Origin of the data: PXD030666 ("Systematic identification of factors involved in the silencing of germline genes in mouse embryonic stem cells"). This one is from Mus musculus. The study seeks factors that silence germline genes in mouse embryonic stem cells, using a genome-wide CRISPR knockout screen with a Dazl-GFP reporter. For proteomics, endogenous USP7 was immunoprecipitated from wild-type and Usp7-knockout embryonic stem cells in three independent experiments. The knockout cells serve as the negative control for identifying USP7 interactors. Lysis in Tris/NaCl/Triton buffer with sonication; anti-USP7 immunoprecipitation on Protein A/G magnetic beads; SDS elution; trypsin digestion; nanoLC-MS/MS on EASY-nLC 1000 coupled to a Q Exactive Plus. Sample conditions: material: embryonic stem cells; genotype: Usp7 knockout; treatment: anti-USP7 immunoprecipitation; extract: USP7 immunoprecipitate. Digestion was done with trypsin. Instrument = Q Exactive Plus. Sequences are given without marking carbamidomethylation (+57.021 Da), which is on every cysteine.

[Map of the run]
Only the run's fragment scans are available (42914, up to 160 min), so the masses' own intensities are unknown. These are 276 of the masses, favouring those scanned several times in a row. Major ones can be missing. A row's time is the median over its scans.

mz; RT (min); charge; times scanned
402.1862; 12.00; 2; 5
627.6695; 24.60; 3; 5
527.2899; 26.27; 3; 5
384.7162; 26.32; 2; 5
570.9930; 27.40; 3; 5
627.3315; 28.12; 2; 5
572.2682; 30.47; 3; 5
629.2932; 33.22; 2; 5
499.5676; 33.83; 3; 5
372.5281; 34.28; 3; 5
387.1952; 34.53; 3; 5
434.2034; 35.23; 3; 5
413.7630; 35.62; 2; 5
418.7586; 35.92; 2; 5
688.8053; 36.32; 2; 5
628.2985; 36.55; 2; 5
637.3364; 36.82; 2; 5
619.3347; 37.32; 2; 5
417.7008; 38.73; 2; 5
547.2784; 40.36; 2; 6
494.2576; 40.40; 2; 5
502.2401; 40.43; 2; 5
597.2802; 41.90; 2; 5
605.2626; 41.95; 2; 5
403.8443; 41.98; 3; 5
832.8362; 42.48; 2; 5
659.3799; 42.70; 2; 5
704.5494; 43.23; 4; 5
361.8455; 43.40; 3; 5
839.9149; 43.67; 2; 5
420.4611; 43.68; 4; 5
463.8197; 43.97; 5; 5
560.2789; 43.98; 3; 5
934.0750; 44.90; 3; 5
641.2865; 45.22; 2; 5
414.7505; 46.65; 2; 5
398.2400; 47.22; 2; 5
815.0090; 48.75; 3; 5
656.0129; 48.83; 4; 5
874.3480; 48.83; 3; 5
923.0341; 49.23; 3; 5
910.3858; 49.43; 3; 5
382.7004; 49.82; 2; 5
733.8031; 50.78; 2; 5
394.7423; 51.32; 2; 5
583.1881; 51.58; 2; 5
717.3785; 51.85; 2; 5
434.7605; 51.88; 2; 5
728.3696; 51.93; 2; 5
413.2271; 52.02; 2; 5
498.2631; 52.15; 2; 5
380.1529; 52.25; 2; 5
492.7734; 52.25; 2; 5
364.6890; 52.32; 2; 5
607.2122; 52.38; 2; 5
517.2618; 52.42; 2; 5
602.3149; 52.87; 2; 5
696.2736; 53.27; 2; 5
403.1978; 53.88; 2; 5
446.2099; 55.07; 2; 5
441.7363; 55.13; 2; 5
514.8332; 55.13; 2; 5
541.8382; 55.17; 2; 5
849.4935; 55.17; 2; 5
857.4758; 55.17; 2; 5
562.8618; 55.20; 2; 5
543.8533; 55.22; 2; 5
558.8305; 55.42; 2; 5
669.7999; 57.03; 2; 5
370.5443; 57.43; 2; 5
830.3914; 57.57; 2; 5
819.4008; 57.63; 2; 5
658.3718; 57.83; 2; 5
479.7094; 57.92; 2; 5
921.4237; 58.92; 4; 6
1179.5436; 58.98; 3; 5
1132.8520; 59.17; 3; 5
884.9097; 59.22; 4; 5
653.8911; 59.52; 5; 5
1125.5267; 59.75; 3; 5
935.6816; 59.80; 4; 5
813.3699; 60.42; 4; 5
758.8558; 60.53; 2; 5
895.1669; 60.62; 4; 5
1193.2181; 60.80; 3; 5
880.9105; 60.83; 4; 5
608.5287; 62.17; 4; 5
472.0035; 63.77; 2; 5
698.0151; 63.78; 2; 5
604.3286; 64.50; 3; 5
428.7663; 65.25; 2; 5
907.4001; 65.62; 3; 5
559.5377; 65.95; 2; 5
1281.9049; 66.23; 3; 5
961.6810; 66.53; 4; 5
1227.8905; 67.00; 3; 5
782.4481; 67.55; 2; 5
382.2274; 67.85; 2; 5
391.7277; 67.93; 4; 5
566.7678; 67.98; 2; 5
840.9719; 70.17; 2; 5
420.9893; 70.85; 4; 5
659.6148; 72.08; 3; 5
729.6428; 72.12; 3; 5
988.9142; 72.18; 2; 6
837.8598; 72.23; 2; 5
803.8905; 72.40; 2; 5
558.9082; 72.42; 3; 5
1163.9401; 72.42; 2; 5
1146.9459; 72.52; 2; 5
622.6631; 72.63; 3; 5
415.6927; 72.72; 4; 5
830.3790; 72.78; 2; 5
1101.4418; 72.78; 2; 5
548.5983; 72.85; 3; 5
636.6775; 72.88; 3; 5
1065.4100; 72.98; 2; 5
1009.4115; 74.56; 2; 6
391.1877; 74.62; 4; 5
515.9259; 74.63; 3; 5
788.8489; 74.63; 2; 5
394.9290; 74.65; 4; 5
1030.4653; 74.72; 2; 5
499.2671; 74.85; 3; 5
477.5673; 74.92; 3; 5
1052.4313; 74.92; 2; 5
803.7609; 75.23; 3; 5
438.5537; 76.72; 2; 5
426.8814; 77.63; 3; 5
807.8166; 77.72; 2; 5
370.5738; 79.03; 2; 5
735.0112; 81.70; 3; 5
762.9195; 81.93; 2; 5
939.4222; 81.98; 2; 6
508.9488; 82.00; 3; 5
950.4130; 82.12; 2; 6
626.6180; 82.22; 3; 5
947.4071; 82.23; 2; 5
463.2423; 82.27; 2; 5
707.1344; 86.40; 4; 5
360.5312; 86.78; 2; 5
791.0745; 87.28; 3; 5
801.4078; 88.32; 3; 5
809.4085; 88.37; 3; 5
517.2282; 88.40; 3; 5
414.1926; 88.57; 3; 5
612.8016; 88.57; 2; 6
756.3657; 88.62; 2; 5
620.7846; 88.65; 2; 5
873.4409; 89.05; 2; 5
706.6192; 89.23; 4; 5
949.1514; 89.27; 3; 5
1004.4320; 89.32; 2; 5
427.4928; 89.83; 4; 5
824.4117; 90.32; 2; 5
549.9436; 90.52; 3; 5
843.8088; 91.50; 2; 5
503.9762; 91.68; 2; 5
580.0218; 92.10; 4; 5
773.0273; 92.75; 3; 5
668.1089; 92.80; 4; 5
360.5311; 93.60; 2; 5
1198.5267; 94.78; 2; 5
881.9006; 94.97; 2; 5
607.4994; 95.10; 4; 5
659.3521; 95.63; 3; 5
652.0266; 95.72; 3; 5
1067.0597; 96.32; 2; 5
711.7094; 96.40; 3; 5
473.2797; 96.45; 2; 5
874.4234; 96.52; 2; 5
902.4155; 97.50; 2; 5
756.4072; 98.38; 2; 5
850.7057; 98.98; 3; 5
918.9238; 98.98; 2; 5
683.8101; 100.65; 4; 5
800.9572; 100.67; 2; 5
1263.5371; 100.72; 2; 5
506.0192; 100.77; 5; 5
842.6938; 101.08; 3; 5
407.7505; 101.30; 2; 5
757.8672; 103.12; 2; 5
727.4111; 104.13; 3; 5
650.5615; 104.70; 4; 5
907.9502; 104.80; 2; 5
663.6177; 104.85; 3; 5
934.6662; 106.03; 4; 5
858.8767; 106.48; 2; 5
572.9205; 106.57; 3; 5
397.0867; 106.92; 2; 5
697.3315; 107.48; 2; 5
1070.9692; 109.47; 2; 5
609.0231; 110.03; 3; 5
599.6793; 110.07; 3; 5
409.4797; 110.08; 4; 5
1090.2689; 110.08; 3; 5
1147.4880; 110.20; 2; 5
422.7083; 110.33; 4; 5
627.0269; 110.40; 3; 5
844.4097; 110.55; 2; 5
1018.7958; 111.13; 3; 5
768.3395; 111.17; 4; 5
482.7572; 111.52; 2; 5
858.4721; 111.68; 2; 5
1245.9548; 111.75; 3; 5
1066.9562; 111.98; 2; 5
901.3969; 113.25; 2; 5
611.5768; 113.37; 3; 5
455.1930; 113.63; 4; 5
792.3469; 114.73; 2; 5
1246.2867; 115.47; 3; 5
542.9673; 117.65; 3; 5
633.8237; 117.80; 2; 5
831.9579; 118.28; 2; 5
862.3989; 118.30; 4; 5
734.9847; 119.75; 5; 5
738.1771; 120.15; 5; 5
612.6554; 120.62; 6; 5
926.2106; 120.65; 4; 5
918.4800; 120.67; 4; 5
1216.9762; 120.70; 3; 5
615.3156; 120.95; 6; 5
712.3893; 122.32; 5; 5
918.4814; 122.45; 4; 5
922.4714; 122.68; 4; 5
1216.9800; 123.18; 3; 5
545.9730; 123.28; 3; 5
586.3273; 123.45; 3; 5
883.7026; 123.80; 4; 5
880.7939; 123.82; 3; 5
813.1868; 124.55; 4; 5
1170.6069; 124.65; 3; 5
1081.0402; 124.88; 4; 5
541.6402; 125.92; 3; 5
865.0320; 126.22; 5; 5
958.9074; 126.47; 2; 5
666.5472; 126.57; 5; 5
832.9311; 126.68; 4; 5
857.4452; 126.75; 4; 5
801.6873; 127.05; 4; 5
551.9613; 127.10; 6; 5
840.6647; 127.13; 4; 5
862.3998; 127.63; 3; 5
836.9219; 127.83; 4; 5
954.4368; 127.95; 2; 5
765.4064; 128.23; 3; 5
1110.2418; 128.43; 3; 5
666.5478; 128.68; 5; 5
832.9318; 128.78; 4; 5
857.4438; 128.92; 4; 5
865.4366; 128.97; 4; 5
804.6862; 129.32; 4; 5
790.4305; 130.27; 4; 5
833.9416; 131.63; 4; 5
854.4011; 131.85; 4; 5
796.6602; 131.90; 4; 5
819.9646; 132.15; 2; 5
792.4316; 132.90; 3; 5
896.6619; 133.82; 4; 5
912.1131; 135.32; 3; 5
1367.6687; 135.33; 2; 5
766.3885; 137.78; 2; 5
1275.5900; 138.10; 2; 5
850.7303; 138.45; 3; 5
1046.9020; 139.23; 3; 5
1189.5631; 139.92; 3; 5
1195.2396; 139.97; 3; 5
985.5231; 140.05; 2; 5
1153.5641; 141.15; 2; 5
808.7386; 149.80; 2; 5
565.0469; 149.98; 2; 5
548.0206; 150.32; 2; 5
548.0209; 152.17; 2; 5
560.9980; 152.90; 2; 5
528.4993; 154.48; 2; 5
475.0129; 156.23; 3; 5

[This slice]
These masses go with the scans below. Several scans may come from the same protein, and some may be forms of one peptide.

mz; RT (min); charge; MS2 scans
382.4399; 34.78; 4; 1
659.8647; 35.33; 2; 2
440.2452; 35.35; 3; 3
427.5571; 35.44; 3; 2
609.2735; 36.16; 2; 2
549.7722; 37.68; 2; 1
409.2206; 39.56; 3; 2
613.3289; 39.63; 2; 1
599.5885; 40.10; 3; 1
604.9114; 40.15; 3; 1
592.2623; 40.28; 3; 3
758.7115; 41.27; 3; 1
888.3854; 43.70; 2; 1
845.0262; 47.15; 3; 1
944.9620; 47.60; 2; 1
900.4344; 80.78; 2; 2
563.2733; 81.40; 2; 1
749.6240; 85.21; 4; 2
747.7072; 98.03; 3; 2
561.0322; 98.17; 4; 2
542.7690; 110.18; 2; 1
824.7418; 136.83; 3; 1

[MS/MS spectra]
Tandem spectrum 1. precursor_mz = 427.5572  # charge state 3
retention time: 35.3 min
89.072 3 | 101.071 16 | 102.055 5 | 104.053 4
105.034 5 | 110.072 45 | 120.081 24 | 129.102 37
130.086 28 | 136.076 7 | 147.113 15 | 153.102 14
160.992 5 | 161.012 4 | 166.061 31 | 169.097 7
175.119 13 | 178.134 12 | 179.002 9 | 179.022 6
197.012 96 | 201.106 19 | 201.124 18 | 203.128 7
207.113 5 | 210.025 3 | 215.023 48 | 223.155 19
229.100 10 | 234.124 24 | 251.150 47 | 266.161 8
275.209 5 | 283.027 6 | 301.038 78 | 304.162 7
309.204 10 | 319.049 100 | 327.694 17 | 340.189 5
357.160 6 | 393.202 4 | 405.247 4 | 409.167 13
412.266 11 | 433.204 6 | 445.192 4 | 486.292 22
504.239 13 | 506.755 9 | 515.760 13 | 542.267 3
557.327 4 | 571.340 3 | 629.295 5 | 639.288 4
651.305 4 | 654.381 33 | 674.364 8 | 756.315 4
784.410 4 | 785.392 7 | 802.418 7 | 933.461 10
Candidate: LHPMQFDHKK (prob. 0.99)
Protein: Mediator of RNA polymerase II transcription subunit 7 (Med7, Q9CZB6)
Ion assignments: [(101.071, "imm. Q"), (104.053, "imm. M"), (110.072, "imm. H"), (120.081, "imm. F"), (129.102, "y1-H2O"), (130.086, "y1-NH3"), (147.113, "y1"), (223.155, "a2"), (251.150, "b2"), (275.209, "y2"), (357.160, "internal-PMQ"), (393.202, "y6-NH3^2"), (412.266, "y3"), (506.755, "y8-H2O^2"), (515.760, "y8^2"), (674.364, "y5"), (756.315, "internal-PMQFDH"), (784.410, "y6-H2O"), (785.392, "y6-NH3"), (802.418, "y6"), (933.461, "y7")]

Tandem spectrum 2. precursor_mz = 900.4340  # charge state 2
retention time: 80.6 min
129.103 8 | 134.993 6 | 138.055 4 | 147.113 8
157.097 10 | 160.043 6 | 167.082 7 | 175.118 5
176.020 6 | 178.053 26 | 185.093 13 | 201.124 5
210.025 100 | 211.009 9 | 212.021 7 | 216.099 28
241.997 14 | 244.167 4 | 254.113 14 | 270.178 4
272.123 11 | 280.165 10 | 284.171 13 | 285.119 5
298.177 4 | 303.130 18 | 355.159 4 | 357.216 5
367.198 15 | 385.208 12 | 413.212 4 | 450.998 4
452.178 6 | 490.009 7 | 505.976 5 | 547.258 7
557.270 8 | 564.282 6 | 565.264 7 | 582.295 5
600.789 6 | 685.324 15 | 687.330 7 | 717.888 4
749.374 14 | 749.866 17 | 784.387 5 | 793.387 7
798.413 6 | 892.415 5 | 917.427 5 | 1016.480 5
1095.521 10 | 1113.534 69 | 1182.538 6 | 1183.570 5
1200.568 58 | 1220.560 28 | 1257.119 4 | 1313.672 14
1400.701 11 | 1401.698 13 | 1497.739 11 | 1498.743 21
Candidate: TNSPSISPSMLSNAEHK (prob. 0.99)
Protein: Ataxin-2 (Atxn2, O70305)
Ion assignments: [(129.103, "y1-H2O"), (147.113, "y1"), (157.097, "internal-SP-CO"), (167.082, "internal-SP-H2O"), (185.093, "internal-SP"), (201.124, "internal-SI"), (216.099, "b2"), (254.113, "internal-SPS-H2O"), (272.123, "internal-SPS"), (280.165, "internal-PSI-H2O"), (284.171, "y2"), (285.119, "b3-H2O"), (298.177, "internal-PSI"), (303.130, "b3"), (385.208, "internal-SPSI"), (413.212, "y3"), (557.270, "y10^2"), (582.295, "b6-H2O"), (600.789, "y11^2"), (685.324, "y6"), (687.330, "b7"), (749.374, "y14^2"), (784.387, "b8"), (798.413, "y7"), (1016.480, "y9"), (1095.521, "y10-H2O"), (1113.534, "y10"), (1182.538, "y11-H2O"), (1200.568, "y11"), (1313.672, "y12"), (1400.701, "y13"), (1401.698, "y13 iso1"), (1497.739, "y14")]

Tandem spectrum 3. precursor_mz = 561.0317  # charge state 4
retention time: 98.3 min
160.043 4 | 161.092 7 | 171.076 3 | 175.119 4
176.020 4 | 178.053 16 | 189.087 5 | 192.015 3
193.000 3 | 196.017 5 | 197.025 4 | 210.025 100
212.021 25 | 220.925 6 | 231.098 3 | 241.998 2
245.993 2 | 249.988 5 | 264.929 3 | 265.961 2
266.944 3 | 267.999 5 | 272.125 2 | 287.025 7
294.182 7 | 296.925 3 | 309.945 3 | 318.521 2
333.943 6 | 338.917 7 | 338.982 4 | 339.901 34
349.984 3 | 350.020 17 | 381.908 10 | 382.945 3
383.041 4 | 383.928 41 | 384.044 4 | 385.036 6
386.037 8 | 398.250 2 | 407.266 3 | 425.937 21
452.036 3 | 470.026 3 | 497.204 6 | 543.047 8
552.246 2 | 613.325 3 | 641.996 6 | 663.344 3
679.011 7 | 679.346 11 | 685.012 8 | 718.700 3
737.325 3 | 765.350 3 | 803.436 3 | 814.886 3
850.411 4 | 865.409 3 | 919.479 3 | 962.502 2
Candidate: STESSSGPKREEIMESVLFK (prob. 0.90)
Protein: Ataxin-2 (Atxn2, O70305)
Ion assignments: [(161.092, "a2"), (171.076, "b2-H2O"), (189.087, "b2"), (294.182, "y2"), (407.266, "y3"), (641.996, "y17^3"), (685.012, "y18^3"), (718.700, "y19^3"), (803.436, "y13^2"), (962.502, "y17^2")]

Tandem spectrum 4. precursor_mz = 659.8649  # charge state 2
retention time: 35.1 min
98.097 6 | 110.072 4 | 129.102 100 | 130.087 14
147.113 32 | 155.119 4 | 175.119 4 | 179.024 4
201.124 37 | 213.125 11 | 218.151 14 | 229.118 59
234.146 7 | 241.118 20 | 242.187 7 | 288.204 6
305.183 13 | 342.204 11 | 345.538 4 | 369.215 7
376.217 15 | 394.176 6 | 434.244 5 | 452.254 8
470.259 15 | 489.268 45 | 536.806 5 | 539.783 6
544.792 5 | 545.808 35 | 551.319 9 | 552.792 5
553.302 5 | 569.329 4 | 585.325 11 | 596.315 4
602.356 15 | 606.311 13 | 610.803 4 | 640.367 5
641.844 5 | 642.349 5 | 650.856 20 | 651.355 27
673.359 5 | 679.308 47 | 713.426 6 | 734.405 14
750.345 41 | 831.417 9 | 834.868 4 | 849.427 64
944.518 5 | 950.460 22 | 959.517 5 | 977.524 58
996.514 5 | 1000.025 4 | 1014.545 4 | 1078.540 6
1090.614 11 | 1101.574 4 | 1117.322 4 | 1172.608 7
Candidate: DLIKDKTEASAK (prob. 0.99)
Protein: Ataxin-2 (Atxn2, O70305)
Ion assignments: [(129.102, "y1-H2O"), (130.087, "y1-NH3"), (147.113, "y1"), (201.124, "a2"), (218.151, "y2"), (229.118, "b2"), (242.187, "internal-IK"), (305.183, "y3"), (342.204, "b3"), (376.217, "y4"), (489.268, "y9^2"), (536.806, "y10-H2O^2"), (545.808, "y10^2"), (585.325, "b5"), (602.356, "y11^2"), (606.311, "y6"), (650.856, "precursor-H2O^2"), (651.355, "precursor-NH3^2"), (713.426, "b6"), (734.405, "y7"), (831.417, "y8-H2O"), (849.427, "y8"), (959.517, "y9-H2O"), (977.524, "y9"), (1014.545, "b9"), (1090.614, "y10"), (1101.574, "b10"), (1172.608, "b11")]

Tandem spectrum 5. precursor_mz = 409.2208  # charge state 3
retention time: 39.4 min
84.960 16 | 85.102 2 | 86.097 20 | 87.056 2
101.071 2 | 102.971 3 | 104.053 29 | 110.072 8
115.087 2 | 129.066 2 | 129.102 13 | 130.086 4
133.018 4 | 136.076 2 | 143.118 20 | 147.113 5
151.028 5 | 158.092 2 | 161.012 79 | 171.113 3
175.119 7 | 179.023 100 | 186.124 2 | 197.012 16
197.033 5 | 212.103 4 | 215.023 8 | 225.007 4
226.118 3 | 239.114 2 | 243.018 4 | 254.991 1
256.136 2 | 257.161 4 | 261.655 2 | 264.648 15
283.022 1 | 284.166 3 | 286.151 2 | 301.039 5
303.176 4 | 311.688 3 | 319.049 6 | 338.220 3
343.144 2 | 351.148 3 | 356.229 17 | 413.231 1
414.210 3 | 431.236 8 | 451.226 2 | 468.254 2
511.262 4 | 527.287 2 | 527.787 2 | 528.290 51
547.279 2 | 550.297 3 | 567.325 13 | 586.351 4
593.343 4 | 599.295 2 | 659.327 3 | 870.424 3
Candidate: AGKVPNMPQQR (prob. 0.99)
Protein: Ataxin-2 (Atxn2, O70305)
Ion assignments: [(87.056, "imm. N"), (101.071, "a2"), (104.053, "imm. M"), (129.066, "b2"), (158.092, "y1-NH3"), (175.119, "y1"), (256.136, "y4-NH3^2"), (257.161, "b3"), (264.648, "y4^2"), (284.166, "b6^2"), (286.151, "y2-NH3"), (303.176, "y2"), (338.220, "b4-H2O"), (343.144, "internal-PNM"), (356.229, "b4"), (414.210, "y3-NH3"), (431.236, "y3"), (511.262, "y4-NH3"), (528.290, "y4"), (550.297, "b6-NH3"), (567.325, "b6"), (659.327, "y5"), (870.424, "y7")]

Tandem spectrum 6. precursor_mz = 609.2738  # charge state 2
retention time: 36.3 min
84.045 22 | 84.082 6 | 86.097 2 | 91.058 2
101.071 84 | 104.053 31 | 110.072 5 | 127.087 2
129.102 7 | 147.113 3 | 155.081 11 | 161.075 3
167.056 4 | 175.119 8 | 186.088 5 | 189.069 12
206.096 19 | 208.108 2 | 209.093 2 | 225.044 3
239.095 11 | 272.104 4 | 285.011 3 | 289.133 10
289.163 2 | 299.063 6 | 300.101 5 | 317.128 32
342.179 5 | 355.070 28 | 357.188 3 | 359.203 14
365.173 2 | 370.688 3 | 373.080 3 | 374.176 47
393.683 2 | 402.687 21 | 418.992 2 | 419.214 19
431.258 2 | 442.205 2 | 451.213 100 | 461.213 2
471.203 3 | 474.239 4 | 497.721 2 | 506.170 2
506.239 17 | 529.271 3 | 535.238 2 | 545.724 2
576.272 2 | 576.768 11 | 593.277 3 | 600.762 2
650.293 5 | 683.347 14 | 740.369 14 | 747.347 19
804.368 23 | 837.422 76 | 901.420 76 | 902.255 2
Candidate: MGQPGPGSM(ox)PSR (prob. 0.99)
Protein: Ataxin-2 (Atxn2, O70305)
Ion assignments: [(84.045, "imm. Q-NH3"), (101.071, "imm. Q"), (104.053, "imm. M"), (127.087, "internal-PG-CO"), (155.081, "internal-PG"), (161.075, "a2"), (175.119, "y1"), (186.088, "internal-GQ"), (189.069, "b2"), (289.133, "a3"), (300.101, "b3-NH3"), (317.128, "b3"), (342.179, "y3-NH3"), (359.203, "y3"), (365.173, "y7-H2O^2"), (370.688, "y8-CH4SO^2"), (374.176, "y7^2"), (393.683, "y8-H2O^2"), (402.687, "y8^2"), (419.214, "y9-CH4SO^2"), (442.205, "y9-H2O^2"), (451.213, "y9^2"), (471.203, "b5"), (506.239, "y4"), (529.271, "y5-CH4SO"), (535.238, "y11-NH3^2"), (593.277, "y5"), (600.762, "precursor-NH3^2"), (650.293, "y6"), (683.347, "y7-CH4SO"), (740.369, "y8-CH4SO"), (747.347, "y7"), (804.368, "y8"), (837.422, "y9-CH4SO"), (901.420, "y9")]

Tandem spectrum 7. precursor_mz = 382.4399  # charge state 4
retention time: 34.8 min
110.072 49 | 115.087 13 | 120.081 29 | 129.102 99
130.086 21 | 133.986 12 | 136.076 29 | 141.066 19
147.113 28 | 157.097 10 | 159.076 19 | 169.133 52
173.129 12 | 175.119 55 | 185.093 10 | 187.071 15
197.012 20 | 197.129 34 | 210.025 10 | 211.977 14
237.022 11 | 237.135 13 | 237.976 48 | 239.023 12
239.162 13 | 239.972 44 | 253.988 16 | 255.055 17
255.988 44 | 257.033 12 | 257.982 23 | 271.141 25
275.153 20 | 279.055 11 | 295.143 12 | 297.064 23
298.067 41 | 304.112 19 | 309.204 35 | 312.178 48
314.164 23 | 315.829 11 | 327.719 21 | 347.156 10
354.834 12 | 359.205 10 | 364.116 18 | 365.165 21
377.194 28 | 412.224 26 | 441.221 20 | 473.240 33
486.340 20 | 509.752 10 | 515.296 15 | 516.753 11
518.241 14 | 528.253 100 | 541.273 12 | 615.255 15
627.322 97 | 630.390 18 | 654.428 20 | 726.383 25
Candidate: ADNKGMSPVVSEHR (prob. 0.99)
Protein: Ataxin-2 (Atxn2, O70305)
Ion assignments: [(110.072, "imm. H"), (159.076, "a2"), (175.119, "y1"), (187.071, "b2"), (275.153, "y7^3"), (312.178, "y2"), (314.164, "y5^2"), (412.224, "y7^2"), (441.221, "y3"), (528.253, "y4"), (627.322, "y5"), (726.383, "y6")]

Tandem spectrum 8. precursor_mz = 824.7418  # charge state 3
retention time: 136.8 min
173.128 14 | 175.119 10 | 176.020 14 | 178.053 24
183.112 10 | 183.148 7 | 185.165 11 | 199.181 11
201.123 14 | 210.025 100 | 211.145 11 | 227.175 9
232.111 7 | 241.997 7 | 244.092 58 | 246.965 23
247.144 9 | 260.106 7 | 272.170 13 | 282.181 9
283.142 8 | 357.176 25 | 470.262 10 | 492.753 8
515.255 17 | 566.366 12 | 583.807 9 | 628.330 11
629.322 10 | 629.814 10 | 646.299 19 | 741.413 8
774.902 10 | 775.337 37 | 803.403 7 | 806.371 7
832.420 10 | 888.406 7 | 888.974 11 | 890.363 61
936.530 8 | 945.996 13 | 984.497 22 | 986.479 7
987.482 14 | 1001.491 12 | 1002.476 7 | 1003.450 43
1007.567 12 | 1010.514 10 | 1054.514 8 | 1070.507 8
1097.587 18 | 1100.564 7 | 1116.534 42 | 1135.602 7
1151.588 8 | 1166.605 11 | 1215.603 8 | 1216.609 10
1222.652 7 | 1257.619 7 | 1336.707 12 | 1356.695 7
Candidate: DQIIEKDAALCVLIDEMNERP (prob. 0.99)
Protein: Mediator of RNA polymerase II transcription subunit 7 (Med7, Q9CZB6)
Ion assignments: [(199.181, "internal-II-CO"), (227.175, "internal-II"), (232.111, "internal-CV-CO"), (244.092, "b2"), (260.106, "internal-CV"), (272.170, "y2"), (357.176, "b3"), (470.262, "b4"), (492.753, "b9^2"), (515.255, "y4"), (629.322, "b11^2"), (646.299, "y5"), (775.337, "y6"), (890.363, "y7"), (984.497, "b9"), (1003.450, "y8"), (1097.587, "b10"), (1116.534, "y9"), (1215.603, "y10"), (1216.609, "y10 iso1"), (1257.619, "b11"), (1356.695, "b12")]

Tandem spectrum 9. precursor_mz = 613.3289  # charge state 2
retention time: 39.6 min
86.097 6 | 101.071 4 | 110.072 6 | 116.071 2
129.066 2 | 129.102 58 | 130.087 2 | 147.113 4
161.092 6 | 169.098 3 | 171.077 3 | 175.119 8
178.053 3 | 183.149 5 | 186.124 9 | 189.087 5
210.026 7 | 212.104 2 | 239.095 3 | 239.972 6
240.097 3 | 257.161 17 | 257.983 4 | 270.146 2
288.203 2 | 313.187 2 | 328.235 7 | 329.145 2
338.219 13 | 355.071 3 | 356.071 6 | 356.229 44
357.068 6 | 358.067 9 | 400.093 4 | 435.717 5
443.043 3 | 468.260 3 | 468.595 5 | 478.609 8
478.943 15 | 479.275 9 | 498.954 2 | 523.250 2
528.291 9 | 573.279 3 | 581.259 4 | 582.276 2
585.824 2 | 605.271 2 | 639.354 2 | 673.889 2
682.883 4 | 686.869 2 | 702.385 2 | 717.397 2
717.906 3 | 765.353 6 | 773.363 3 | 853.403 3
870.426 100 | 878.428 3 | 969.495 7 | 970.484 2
The same neutral mass as scan 5, in a different charge state and at about the same time. The peaks in common include that scan's b2, b3, b4, y1, y4 and y7.
Candidate: AGKVPNMPQQR (prob. 0.99)
Protein: Ataxin-2 (Atxn2, O70305)
Ion assignments: [(101.071, "a2"), (129.066, "b2"), (175.119, "y1"), (186.124, "internal-GK"), (212.104, "internal-PN"), (257.161, "b3"), (328.235, "a4"), (338.219, "b4-H2O"), (356.229, "b4"), (435.717, "y7^2"), (528.291, "y4"), (853.403, "y7-NH3"), (870.426, "y7"), (969.495, "y8")]

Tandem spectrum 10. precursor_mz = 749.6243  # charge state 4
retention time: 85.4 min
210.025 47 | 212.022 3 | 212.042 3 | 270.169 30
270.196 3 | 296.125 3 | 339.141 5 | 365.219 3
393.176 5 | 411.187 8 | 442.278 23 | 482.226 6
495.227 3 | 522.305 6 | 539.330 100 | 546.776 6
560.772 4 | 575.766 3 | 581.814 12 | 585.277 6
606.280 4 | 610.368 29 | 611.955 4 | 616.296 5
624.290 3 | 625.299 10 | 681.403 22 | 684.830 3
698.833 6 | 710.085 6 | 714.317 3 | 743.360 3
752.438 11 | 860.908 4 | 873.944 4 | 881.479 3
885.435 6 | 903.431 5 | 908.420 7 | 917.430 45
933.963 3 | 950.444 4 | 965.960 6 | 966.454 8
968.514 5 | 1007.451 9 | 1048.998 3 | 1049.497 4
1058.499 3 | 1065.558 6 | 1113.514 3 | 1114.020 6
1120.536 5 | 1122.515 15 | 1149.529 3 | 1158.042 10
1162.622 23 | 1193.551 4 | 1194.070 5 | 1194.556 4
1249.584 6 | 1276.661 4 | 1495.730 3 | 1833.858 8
Candidate: VSAGR(me)GSM(ox)SSGLEFVSHNPPSEAAAPPVAR (prob. 0.75); else something unlisted (prob. 0.25)
Protein: Ataxin-2 (Atxn2, O70305), if the peptide is right
Ion assignments: [(270.169, "y5^2"), (339.141, "internal-SHN"), (365.219, "internal-APPV"), (411.187, "internal-PPSE"), (442.278, "y4"), (482.226, "internal-PPSEA"), (495.227, "b11-H2O^2"), (522.305, "y5-NH3"), (539.330, "y5"), (560.772, "b12^2"), (581.814, "y12^2"), (610.368, "y6"), (611.955, "b18^3"), (616.296, "b13-H2O^2"), (625.299, "b13^2"), (681.403, "y7"), (698.833, "b14^2"), (752.438, "y8"), (873.944, "y17^2"), (881.479, "y9"), (908.420, "b18-H2O^2"), (917.430, "b18^2"), (950.444, "b10"), (965.960, "b19^2"), (966.454, "b19^2 iso1"), (968.514, "y10"), (1007.451, "b11"), (1048.998, "b21-H2O^2"), (1049.497, "b21-NH3^2"), (1065.558, "y11"), (1113.514, "b22-H2O^2"), (1114.020, "b22-NH3^2"), (1120.536, "b12"), (1122.515, "b22^2"), (1149.529, "b23-NH3^2"), (1158.042, "b23^2"), (1162.622, "y12"), (1193.551, "b24^2"), (1249.584, "b13"), (1276.661, "y13"), (1495.730, "b15"), (1833.858, "b18")]

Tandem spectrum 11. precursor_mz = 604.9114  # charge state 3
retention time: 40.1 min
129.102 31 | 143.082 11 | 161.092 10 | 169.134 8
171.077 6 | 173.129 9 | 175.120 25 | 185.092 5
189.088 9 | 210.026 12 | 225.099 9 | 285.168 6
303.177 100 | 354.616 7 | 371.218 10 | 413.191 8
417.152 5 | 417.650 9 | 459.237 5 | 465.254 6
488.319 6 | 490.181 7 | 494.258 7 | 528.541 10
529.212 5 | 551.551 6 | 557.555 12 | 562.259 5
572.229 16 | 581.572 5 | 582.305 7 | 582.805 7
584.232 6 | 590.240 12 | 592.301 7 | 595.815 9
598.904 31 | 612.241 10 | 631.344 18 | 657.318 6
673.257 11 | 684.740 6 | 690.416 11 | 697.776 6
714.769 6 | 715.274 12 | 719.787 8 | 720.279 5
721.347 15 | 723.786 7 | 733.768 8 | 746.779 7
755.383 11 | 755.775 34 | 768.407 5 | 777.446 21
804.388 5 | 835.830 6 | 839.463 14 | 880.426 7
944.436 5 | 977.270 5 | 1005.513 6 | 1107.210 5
Candidate: AASHTSDFNPNAGSDQR and a calcium ion in place of two protons (+37.947 Da), position not fixed by the fragments (prob. 0.40); else something unlisted (prob. 0.60)
Protein: Ataxin-2 (Atxn2, O70305), if the peptide is right
Ion assignments: [(143.082, "b2"), (175.120, "y1"), (285.168, "y2-H2O"), (303.177, "y2"), (354.616, "b7^2"), (528.541, "y14^3"), (557.555, "y15^3"), (562.259, "y5"), (598.904, "precursor-H2O^3"), (673.257, "y12^2"), (714.769, "y13-H2O^2"), (715.274, "y13-NH3^2"), (723.786, "y13^2"), (746.779, "b15-H2O^2"), (755.775, "b15^2"), (835.830, "y15^2")]

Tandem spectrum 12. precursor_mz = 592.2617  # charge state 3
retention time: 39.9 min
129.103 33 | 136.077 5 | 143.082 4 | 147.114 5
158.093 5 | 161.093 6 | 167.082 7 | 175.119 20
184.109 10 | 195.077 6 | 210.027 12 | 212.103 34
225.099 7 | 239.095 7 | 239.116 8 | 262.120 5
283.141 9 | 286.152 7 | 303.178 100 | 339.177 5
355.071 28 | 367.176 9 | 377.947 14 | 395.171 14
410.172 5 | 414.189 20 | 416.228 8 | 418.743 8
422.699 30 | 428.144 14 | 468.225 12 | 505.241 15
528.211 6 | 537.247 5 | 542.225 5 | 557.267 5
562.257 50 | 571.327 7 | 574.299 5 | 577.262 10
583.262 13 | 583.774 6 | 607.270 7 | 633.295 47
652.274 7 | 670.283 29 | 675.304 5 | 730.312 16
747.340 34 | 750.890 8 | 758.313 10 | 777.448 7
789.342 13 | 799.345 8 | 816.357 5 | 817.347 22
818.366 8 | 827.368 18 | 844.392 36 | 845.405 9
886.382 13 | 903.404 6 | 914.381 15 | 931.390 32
Candidate: AASHTSDFNPNAGSDQR (prob. 0.99)
Protein: Ataxin-2 (Atxn2, O70305)
Ion assignments: [(143.082, "b2"), (158.093, "y1-NH3"), (175.119, "y1"), (212.103, "b3-H2O"), (225.099, "internal-SH"), (239.116, "internal-HT"), (262.120, "internal-FN"), (283.141, "internal-PNA"), (286.152, "y2-NH3"), (303.178, "y2"), (339.177, "a4"), (367.176, "b4"), (414.189, "y8-NH3^2"), (422.699, "y8^2"), (468.225, "b5"), (505.241, "y4"), (537.247, "b6-H2O"), (542.225, "internal-PNAGSD"), (562.257, "y5"), (607.270, "b12^2"), (633.295, "y6"), (652.274, "b7-H2O"), (670.283, "b7"), (730.312, "y7-NH3"), (747.340, "y7"), (799.345, "b8-H2O"), (817.347, "b8"), (827.368, "y8-NH3"), (844.392, "y8"), (903.404, "a9"), (914.381, "b9-NH3"), (931.390, "b9")]

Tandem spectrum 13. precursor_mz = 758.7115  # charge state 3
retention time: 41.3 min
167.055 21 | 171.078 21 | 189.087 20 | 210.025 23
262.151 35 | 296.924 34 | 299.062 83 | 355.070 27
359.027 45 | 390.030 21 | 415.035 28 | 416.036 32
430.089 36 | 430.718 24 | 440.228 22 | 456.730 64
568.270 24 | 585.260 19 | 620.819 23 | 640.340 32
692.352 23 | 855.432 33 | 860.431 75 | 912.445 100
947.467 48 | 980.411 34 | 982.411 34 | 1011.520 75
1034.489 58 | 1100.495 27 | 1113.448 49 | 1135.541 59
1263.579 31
Candidate: RGPEVTSQGVQTSSPACKQEK (prob. 0.99)
Protein: Ataxin-2 (Atxn2, O70305)
Ion assignments: [(171.078, "internal-TS-H2O"), (189.087, "internal-TS"), (430.718, "y7^2"), (440.228, "b4"), (456.730, "b9^2"), (568.270, "y10^2"), (620.819, "b12^2"), (640.340, "b6"), (855.432, "b8"), (860.431, "y7"), (912.445, "b9"), (947.467, "y8"), (1011.520, "b10"), (1034.489, "y9"), (1135.541, "y10")]

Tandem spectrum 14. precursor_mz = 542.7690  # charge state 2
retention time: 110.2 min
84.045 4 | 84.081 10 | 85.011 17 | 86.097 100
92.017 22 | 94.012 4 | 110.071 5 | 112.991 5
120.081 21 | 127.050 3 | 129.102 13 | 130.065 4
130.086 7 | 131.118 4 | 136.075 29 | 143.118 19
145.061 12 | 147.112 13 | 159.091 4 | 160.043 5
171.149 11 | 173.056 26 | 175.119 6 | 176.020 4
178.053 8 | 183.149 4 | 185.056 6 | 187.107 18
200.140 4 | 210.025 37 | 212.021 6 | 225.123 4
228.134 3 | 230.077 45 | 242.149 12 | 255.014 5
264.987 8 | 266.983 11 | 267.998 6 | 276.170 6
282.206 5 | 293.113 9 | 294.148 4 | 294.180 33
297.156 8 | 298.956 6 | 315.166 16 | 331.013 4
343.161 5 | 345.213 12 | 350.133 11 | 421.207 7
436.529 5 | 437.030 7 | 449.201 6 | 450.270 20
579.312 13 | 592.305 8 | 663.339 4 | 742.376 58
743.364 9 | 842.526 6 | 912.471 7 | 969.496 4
Candidate: N(deam)GGIYEGVFK (prob. 0.99)
Protein: Ataxin-2 (Atxn2, O70305)
Ion assignments: [(84.045, "imm. E-H2O"), (84.081, "imm. K-NH3"), (86.097, "imm. L/I"), (120.081, "imm. F"), (129.102, "y1-H2O"), (130.086, "y1-NH3"), (136.075, "imm. Y"), (145.061, "a2"), (147.112, "y1"), (173.056, "b2"), (228.134, "internal-GGI"), (230.077, "b3"), (276.170, "y2-H2O"), (293.113, "internal-YE"), (294.180, "y2"), (315.166, "a4"), (343.161, "b4"), (350.133, "internal-YEG"), (449.201, "internal-YEGV"), (450.270, "y4"), (579.312, "y5"), (742.376, "y6"), (969.496, "y9")]

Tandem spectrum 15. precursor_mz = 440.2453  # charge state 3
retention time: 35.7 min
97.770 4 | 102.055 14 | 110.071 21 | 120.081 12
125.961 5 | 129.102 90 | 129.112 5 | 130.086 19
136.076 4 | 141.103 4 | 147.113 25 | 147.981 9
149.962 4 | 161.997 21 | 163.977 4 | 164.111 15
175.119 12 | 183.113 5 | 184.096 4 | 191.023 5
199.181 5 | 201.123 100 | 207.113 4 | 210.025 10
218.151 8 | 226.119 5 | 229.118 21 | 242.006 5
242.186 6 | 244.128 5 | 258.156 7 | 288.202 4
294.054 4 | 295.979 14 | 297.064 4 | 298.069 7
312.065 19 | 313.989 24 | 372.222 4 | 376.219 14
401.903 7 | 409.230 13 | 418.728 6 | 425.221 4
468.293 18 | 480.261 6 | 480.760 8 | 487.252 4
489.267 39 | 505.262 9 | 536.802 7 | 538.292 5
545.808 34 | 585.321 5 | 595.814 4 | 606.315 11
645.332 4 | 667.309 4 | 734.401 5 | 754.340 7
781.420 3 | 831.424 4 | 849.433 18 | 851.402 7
The same neutral mass as scan 4, in a different charge state. The peaks in common include scan 4's y1, y2, y4, y6, y7, y8, y9^2 and y10^2.
Candidate: DLIKDKTEASAK (prob. 0.99)
Protein: Ataxin-2 (Atxn2, O70305)
Ion assignments: [(102.055, "imm. E"), (129.102, "y1-H2O"), (130.086, "y1-NH3"), (147.113, "y1"), (201.123, "a2"), (218.151, "y2"), (229.118, "b2"), (242.186, "internal-IK"), (244.128, "y5-H2O^2"), (372.222, "internal-KDK"), (376.219, "y4"), (401.903, "y11^3"), (425.221, "y8^2"), (480.261, "y9-H2O^2"), (487.252, "y5-H2O"), (489.267, "y9^2"), (505.262, "y5"), (536.802, "y10-H2O^2"), (545.808, "y10^2"), (585.321, "b5"), (606.315, "y6"), (734.401, "y7"), (831.424, "y8-H2O"), (849.433, "y8")]

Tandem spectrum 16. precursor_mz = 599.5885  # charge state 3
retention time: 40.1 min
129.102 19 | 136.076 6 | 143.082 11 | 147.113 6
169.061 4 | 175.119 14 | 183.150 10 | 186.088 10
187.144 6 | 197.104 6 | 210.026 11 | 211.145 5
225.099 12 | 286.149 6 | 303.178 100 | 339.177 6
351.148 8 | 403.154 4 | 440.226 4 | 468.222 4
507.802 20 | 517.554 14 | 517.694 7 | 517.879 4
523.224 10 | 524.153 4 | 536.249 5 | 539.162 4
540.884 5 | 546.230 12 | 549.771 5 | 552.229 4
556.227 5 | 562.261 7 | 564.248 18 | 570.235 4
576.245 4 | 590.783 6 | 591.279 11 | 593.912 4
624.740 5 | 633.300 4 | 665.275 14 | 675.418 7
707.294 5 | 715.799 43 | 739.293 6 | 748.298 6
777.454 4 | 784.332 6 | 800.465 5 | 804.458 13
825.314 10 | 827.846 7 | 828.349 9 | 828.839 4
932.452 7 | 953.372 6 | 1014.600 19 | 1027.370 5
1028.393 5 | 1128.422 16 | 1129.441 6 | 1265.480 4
Compared with scan 12, this peptide measures about 21.98 Da heavier. Shared peaks include that scan's b2, b5, y1, y2, y5 and y6. Shifted by that mass: scan 12's b9 to 953.372.
Candidate: AASHTSDFNPNAGSDQR with a sodium ion in place of a proton (+21.982 Da); the site is not settled (prob. 0.90)
Protein: Ataxin-2 (Atxn2, O70305)
Ion assignments: [(143.082, "b2"), (175.119, "y1"), (286.149, "y2-NH3"), (303.178, "y2"), (440.226, "a5"), (468.222, "b5"), (523.224, "y14^3"), (562.261, "y5"), (593.912, "precursor-NH3^3"), (633.300, "y6"), (665.275, "y12^2"), (707.294, "y13-NH3^2"), (715.799, "y13^2"), (739.293, "b15-NH3^2"), (784.332, "y14^2"), (827.846, "y15^2"), (828.349, "y15^2 iso1"), (953.372, "b9")]

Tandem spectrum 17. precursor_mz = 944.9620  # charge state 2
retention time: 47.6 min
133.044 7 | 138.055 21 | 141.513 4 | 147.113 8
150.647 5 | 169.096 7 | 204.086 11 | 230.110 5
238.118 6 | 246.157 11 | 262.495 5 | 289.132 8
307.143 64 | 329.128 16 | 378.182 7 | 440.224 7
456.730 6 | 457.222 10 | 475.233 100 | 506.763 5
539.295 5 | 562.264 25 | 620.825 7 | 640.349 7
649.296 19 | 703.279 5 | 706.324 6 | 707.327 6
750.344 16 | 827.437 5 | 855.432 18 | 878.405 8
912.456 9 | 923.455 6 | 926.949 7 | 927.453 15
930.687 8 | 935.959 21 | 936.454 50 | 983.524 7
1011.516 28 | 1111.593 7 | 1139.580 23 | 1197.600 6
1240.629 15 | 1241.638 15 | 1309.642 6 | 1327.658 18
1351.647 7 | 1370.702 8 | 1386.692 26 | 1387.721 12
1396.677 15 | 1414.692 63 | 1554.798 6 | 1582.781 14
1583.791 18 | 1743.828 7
Against scan 13, this peptide measures about 385.20 Da lighter. The peaks in common include that scan's b4, b8, b9, b9^2 and b10. Shifted by that mass: that scan's y7 to 475.233 (y4 here), y8 to 562.264 (y5 here), y9 to 649.296 (y6 here), y10 to 750.344 (y7 here).
Candidate: RGPEVTSQGVQTSSPACK (prob. 0.99)
Protein: Ataxin-2 (Atxn2, O70305)
Ion assignments: [(133.044, "imm. C(cam)"), (147.113, "y1"), (169.096, "internal-PA"), (289.132, "y2-H2O"), (307.143, "y2"), (329.128, "internal-PAC"), (378.182, "y3"), (440.224, "b4"), (456.730, "b9^2"), (457.222, "y4-H2O"), (475.233, "y4"), (539.295, "b5"), (562.264, "y5"), (649.296, "y6"), (750.344, "y7"), (827.437, "a8"), (855.432, "b8"), (878.405, "y8"), (912.456, "b9"), (935.959, "precursor-H2O^2"), (936.454, "precursor-NH3^2"), (983.524, "a10"), (1011.516, "b10"), (1139.580, "b11"), (1240.629, "b12"), (1241.638, "b12 iso1"), (1309.642, "b13-H2O"), (1327.658, "b13"), (1386.692, "a14"), (1396.677, "b14-H2O"), (1414.692, "b14"), (1582.781, "b16"), (1583.791, "b16 iso1")]

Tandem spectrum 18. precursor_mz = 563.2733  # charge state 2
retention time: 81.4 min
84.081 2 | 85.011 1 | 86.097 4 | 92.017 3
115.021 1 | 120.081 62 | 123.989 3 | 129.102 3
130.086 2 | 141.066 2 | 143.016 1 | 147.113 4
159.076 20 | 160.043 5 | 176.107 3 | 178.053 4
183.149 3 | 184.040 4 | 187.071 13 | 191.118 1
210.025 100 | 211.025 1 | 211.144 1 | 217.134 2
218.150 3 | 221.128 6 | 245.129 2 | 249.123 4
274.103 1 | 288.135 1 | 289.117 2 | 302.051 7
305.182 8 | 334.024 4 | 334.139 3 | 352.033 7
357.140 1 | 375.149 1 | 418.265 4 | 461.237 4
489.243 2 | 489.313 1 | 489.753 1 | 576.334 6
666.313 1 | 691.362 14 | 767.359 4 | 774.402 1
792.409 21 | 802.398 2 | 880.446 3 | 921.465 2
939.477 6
Candidate: DAFTDSALSAK (prob. 0.99)
Protein: Ataxin-2 (Atxn2, O70305)
Ion assignments: [(84.081, "imm. K-NH3"), (86.097, "imm. L/I"), (120.081, "imm. F"), (129.102, "y1-H2O"), (130.086, "y1-NH3"), (147.113, "y1"), (159.076, "a2"), (187.071, "b2"), (218.150, "y2"), (221.128, "internal-FT-CO"), (249.123, "internal-FT"), (274.103, "internal-DSA"), (305.182, "y3"), (334.139, "b3"), (375.149, "internal-TDSA"), (418.265, "y4"), (461.237, "y9-H2O^2"), (576.334, "y6"), (691.362, "y7"), (774.402, "y8-H2O"), (792.409, "y8"), (921.465, "y9-H2O"), (939.477, "y9")]

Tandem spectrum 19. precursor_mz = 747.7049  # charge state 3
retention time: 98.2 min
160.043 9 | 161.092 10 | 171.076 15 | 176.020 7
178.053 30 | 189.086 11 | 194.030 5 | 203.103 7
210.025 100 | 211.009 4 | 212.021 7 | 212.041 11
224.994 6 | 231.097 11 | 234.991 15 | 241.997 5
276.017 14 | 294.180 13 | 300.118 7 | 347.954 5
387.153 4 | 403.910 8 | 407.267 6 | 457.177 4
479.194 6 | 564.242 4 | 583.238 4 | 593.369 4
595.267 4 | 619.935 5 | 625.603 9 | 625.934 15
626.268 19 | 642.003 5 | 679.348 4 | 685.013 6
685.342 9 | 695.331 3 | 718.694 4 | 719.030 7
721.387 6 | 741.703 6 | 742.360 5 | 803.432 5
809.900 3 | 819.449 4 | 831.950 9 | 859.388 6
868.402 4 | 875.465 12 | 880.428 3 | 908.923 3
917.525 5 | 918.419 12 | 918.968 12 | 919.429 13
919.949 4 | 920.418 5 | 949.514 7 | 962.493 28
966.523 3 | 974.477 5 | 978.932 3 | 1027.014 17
Same neutral mass as scan 3, at another charge and at about the same time. The peaks in common include that scan's b2, y2, y3, y13^2, y17^2, y18^3 and y19^3.
Candidate: STESSSGPKREEIMESVLFK (prob. 0.99)
Protein: Ataxin-2 (Atxn2, O70305)
Ion assignments: [(161.092, "a2"), (171.076, "b2-H2O"), (189.086, "b2"), (294.180, "y2"), (300.118, "b3-H2O"), (387.153, "b4-H2O"), (407.267, "y3"), (593.369, "y5"), (685.013, "y18^3"), (685.342, "y18^3 iso1"), (718.694, "y19^3"), (719.030, "y19^3 iso1"), (741.703, "precursor-H2O^3"), (803.432, "y13^2"), (831.950, "y14^2"), (859.388, "b16-H2O^2"), (868.402, "b16^2"), (875.465, "y15^2"), (908.923, "b17-H2O^2"), (918.968, "y16^2"), (949.514, "y8-NH3"), (962.493, "y17^2"), (966.523, "y8"), (974.477, "b18^2"), (1027.014, "y18^2")]

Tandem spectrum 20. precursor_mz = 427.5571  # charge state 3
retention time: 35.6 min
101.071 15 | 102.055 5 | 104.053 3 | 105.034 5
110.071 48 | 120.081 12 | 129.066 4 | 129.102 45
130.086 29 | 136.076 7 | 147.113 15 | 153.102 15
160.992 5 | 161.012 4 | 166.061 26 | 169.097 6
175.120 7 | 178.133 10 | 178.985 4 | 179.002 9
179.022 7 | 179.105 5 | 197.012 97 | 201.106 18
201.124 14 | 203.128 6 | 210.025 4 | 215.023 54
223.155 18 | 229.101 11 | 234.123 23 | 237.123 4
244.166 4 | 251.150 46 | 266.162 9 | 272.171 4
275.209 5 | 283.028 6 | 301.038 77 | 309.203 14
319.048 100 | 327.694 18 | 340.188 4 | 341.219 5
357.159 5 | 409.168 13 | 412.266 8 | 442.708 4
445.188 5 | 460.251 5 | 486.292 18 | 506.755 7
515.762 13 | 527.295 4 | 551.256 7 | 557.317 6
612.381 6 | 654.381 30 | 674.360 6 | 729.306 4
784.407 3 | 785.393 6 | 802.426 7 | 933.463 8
The same precursor as scan 1 and at about the same time. Recurring here: scan 1's b2, y1, y2, y3, y5, y6, y7 and y8^2.
Candidate: LHPMQFDHKK (prob. 0.99)
Protein: Mediator of RNA polymerase II transcription subunit 7 (Med7, Q9CZB6)
Ion assignments: [(101.071, "imm. Q"), (104.053, "imm. M"), (110.071, "imm. H"), (120.081, "imm. F"), (129.102, "y1-H2O"), (130.086, "y1-NH3"), (147.113, "y1"), (223.155, "a2"), (251.150, "b2"), (275.209, "y2"), (357.159, "internal-PMQ"), (412.266, "y3"), (506.755, "y8-H2O^2"), (515.762, "y8^2"), (527.295, "y4"), (674.360, "y5"), (784.407, "y6-H2O"), (785.393, "y6-NH3"), (802.426, "y6"), (933.463, "y7")]

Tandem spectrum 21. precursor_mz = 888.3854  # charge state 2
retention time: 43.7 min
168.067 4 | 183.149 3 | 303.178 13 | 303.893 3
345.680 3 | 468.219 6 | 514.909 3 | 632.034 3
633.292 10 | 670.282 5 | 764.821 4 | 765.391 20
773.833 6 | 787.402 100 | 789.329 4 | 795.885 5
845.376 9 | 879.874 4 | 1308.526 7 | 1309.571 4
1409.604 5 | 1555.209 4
Against scan 12, the neutral mass is about 0.99 Da heavier. Shared peaks include scan 12's b5, b7, y2 and y6. Shifted by that mass: that scan's y8 to 845.376.
Candidate: AASHTSDFNPN(deam)AGSDQR (prob. 0.90)
Protein: Ataxin-2 (Atxn2, O70305)
Ion assignments: [(303.178, "y2"), (468.219, "b5"), (633.292, "y6"), (670.282, "b7"), (764.821, "y14-H2O^2"), (773.833, "y14^2"), (845.376, "y8"), (879.874, "precursor-NH3^2"), (1308.526, "y12"), (1409.604, "y13")]

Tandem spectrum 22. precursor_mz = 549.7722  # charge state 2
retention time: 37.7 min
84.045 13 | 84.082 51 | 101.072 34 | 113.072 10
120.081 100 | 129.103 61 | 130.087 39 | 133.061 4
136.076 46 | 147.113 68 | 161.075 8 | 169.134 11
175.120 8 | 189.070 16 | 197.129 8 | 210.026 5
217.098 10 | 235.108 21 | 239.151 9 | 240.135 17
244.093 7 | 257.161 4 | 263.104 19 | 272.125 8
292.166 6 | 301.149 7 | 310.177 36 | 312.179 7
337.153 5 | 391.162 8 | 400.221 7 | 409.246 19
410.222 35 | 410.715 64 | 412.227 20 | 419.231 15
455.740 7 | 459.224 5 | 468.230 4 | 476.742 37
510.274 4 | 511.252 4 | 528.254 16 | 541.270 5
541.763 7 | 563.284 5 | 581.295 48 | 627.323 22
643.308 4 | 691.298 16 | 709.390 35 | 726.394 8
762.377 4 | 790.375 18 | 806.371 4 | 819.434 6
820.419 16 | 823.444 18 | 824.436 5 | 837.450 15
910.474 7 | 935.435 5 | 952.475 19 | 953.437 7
Compared with scan 7, this peptide measures about 428.20 Da lighter. Shared peaks include that scan's y1, y2, y4, y5, y6 and y7^2.
Candidate: GMSPVVSEHR (prob. 0.90)
Protein: Ataxin-2 (Atxn2, O70305)
Ion assignments: [(84.045, "imm. E-H2O"), (161.075, "a2"), (175.120, "y1"), (189.070, "b2"), (312.179, "y2"), (412.227, "y7^2"), (455.740, "y8^2"), (528.254, "y4"), (627.323, "y5"), (726.394, "y6"), (823.444, "y7"), (910.474, "y8")]
Another precursor seems to contribute: FDQKGDVYK (2+), giving y1 147.113, b2 263.104, y2 310.177, b3 391.162, y3 409.246, y5 581.295, y6 709.390, b7 790.375, y7 837.450, y8 952.475, b8 953.437

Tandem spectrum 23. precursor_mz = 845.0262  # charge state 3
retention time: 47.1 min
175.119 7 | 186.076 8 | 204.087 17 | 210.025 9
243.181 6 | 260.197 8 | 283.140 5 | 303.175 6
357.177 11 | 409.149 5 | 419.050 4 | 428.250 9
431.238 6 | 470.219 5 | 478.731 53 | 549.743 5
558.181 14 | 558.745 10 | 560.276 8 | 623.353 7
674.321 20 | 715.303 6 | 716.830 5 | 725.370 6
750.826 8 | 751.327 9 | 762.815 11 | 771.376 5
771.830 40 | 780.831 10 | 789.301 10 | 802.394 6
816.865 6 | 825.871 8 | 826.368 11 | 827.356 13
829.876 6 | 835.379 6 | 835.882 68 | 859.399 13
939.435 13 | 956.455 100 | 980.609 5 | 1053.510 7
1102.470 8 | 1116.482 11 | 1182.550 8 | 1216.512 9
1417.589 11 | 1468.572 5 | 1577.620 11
Candidate: VKAEPMDTDDNSNCPGQNEQQR (prob. 0.99)
Protein: Mediator of RNA polymerase II transcription subunit 7 (Med7, Q9CZB6)
Ion assignments: [(175.119, "y1"), (283.140, "internal-PGQ"), (303.175, "y2"), (428.250, "b4"), (431.238, "y3"), (470.219, "y8-NH3^2"), (478.731, "y8^2"), (549.743, "y9-H2O^2"), (558.745, "y9^2"), (560.276, "y4"), (674.321, "y5"), (771.376, "b7"), (859.399, "y7"), (939.435, "y8-NH3"), (956.455, "y8"), (1102.470, "b10"), (1116.482, "y9"), (1216.512, "b11"), (1417.589, "b13"), (1577.620, "b14")]

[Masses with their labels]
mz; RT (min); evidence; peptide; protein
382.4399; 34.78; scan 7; ADNKGMSPVVSEHR; Atxn2
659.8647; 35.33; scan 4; DLIKDKTEASAK; Atxn2
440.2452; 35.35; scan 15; DLIKDKTEASAK; Atxn2
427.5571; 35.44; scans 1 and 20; LHPMQFDHKK; Med7
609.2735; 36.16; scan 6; MGQPGPGSM(ox)PSR; Atxn2
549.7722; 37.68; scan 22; GMSPVVSEHR; Atxn2
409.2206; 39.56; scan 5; AGKVPNMPQQR; Atxn2
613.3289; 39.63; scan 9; AGKVPNMPQQR; Atxn2
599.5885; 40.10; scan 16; AASHTSDFNPNAGSDQR and a sodium ion in place of a proton (+21.982 Da), position not fixed by the fragments; Atxn2
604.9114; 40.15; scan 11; AASHTSDFNPNAGSDQR and a calcium ion in place of two protons (+37.947 Da), position not fixed by the fragments (only a guess); Atxn2, if the peptide is right
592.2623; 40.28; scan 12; AASHTSDFNPNAGSDQR; Atxn2
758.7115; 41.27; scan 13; RGPEVTSQGVQTSSPACKQEK; Atxn2
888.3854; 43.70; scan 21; AASHTSDFNPN(deam)AGSDQR; Atxn2
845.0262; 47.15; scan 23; VKAEPMDTDDNSNCPGQNEQQR; Med7
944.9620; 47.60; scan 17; RGPEVTSQGVQTSSPACK; Atxn2
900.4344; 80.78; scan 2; TNSPSISPSMLSNAEHK; Atxn2
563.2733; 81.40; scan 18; DAFTDSALSAK; Atxn2
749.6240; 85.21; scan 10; VSAGR(me)GSM(ox)SSGLEFVSHNPPSEAAAPPVAR (uncertain); Atxn2, if the peptide is right
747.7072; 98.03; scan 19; STESSSGPKREEIMESVLFK; Atxn2
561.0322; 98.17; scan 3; STESSSGPKREEIMESVLFK; Atxn2
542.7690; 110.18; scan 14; N(deam)GGIYEGVFK; Atxn2
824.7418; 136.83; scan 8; DQIIEKDAALCVLIDEMNERP; Med7

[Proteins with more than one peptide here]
- Scans 1, 8, 20 and 23: 3 peptides of Mediator of RNA polymerase II transcription subunit 7 (Med7, Q9CZB6). These scans cover residues 67-76, 184-205 and 213-233 of its 233 residues.
- Scans 2, 3, 4, 5, 6, 7, 9, 12, 13, 14, 15, 16, 17, 18, 19, 21 and 22: 12 peptides of Ataxin-2 (Atxn2, O70305). These scans cover residues 256-265, 282-301, 321-331, 485-513, 747-760, 799-810, 830-867 and 970-980 of its 1285 residues. Scans 10 and 11 may belong here too.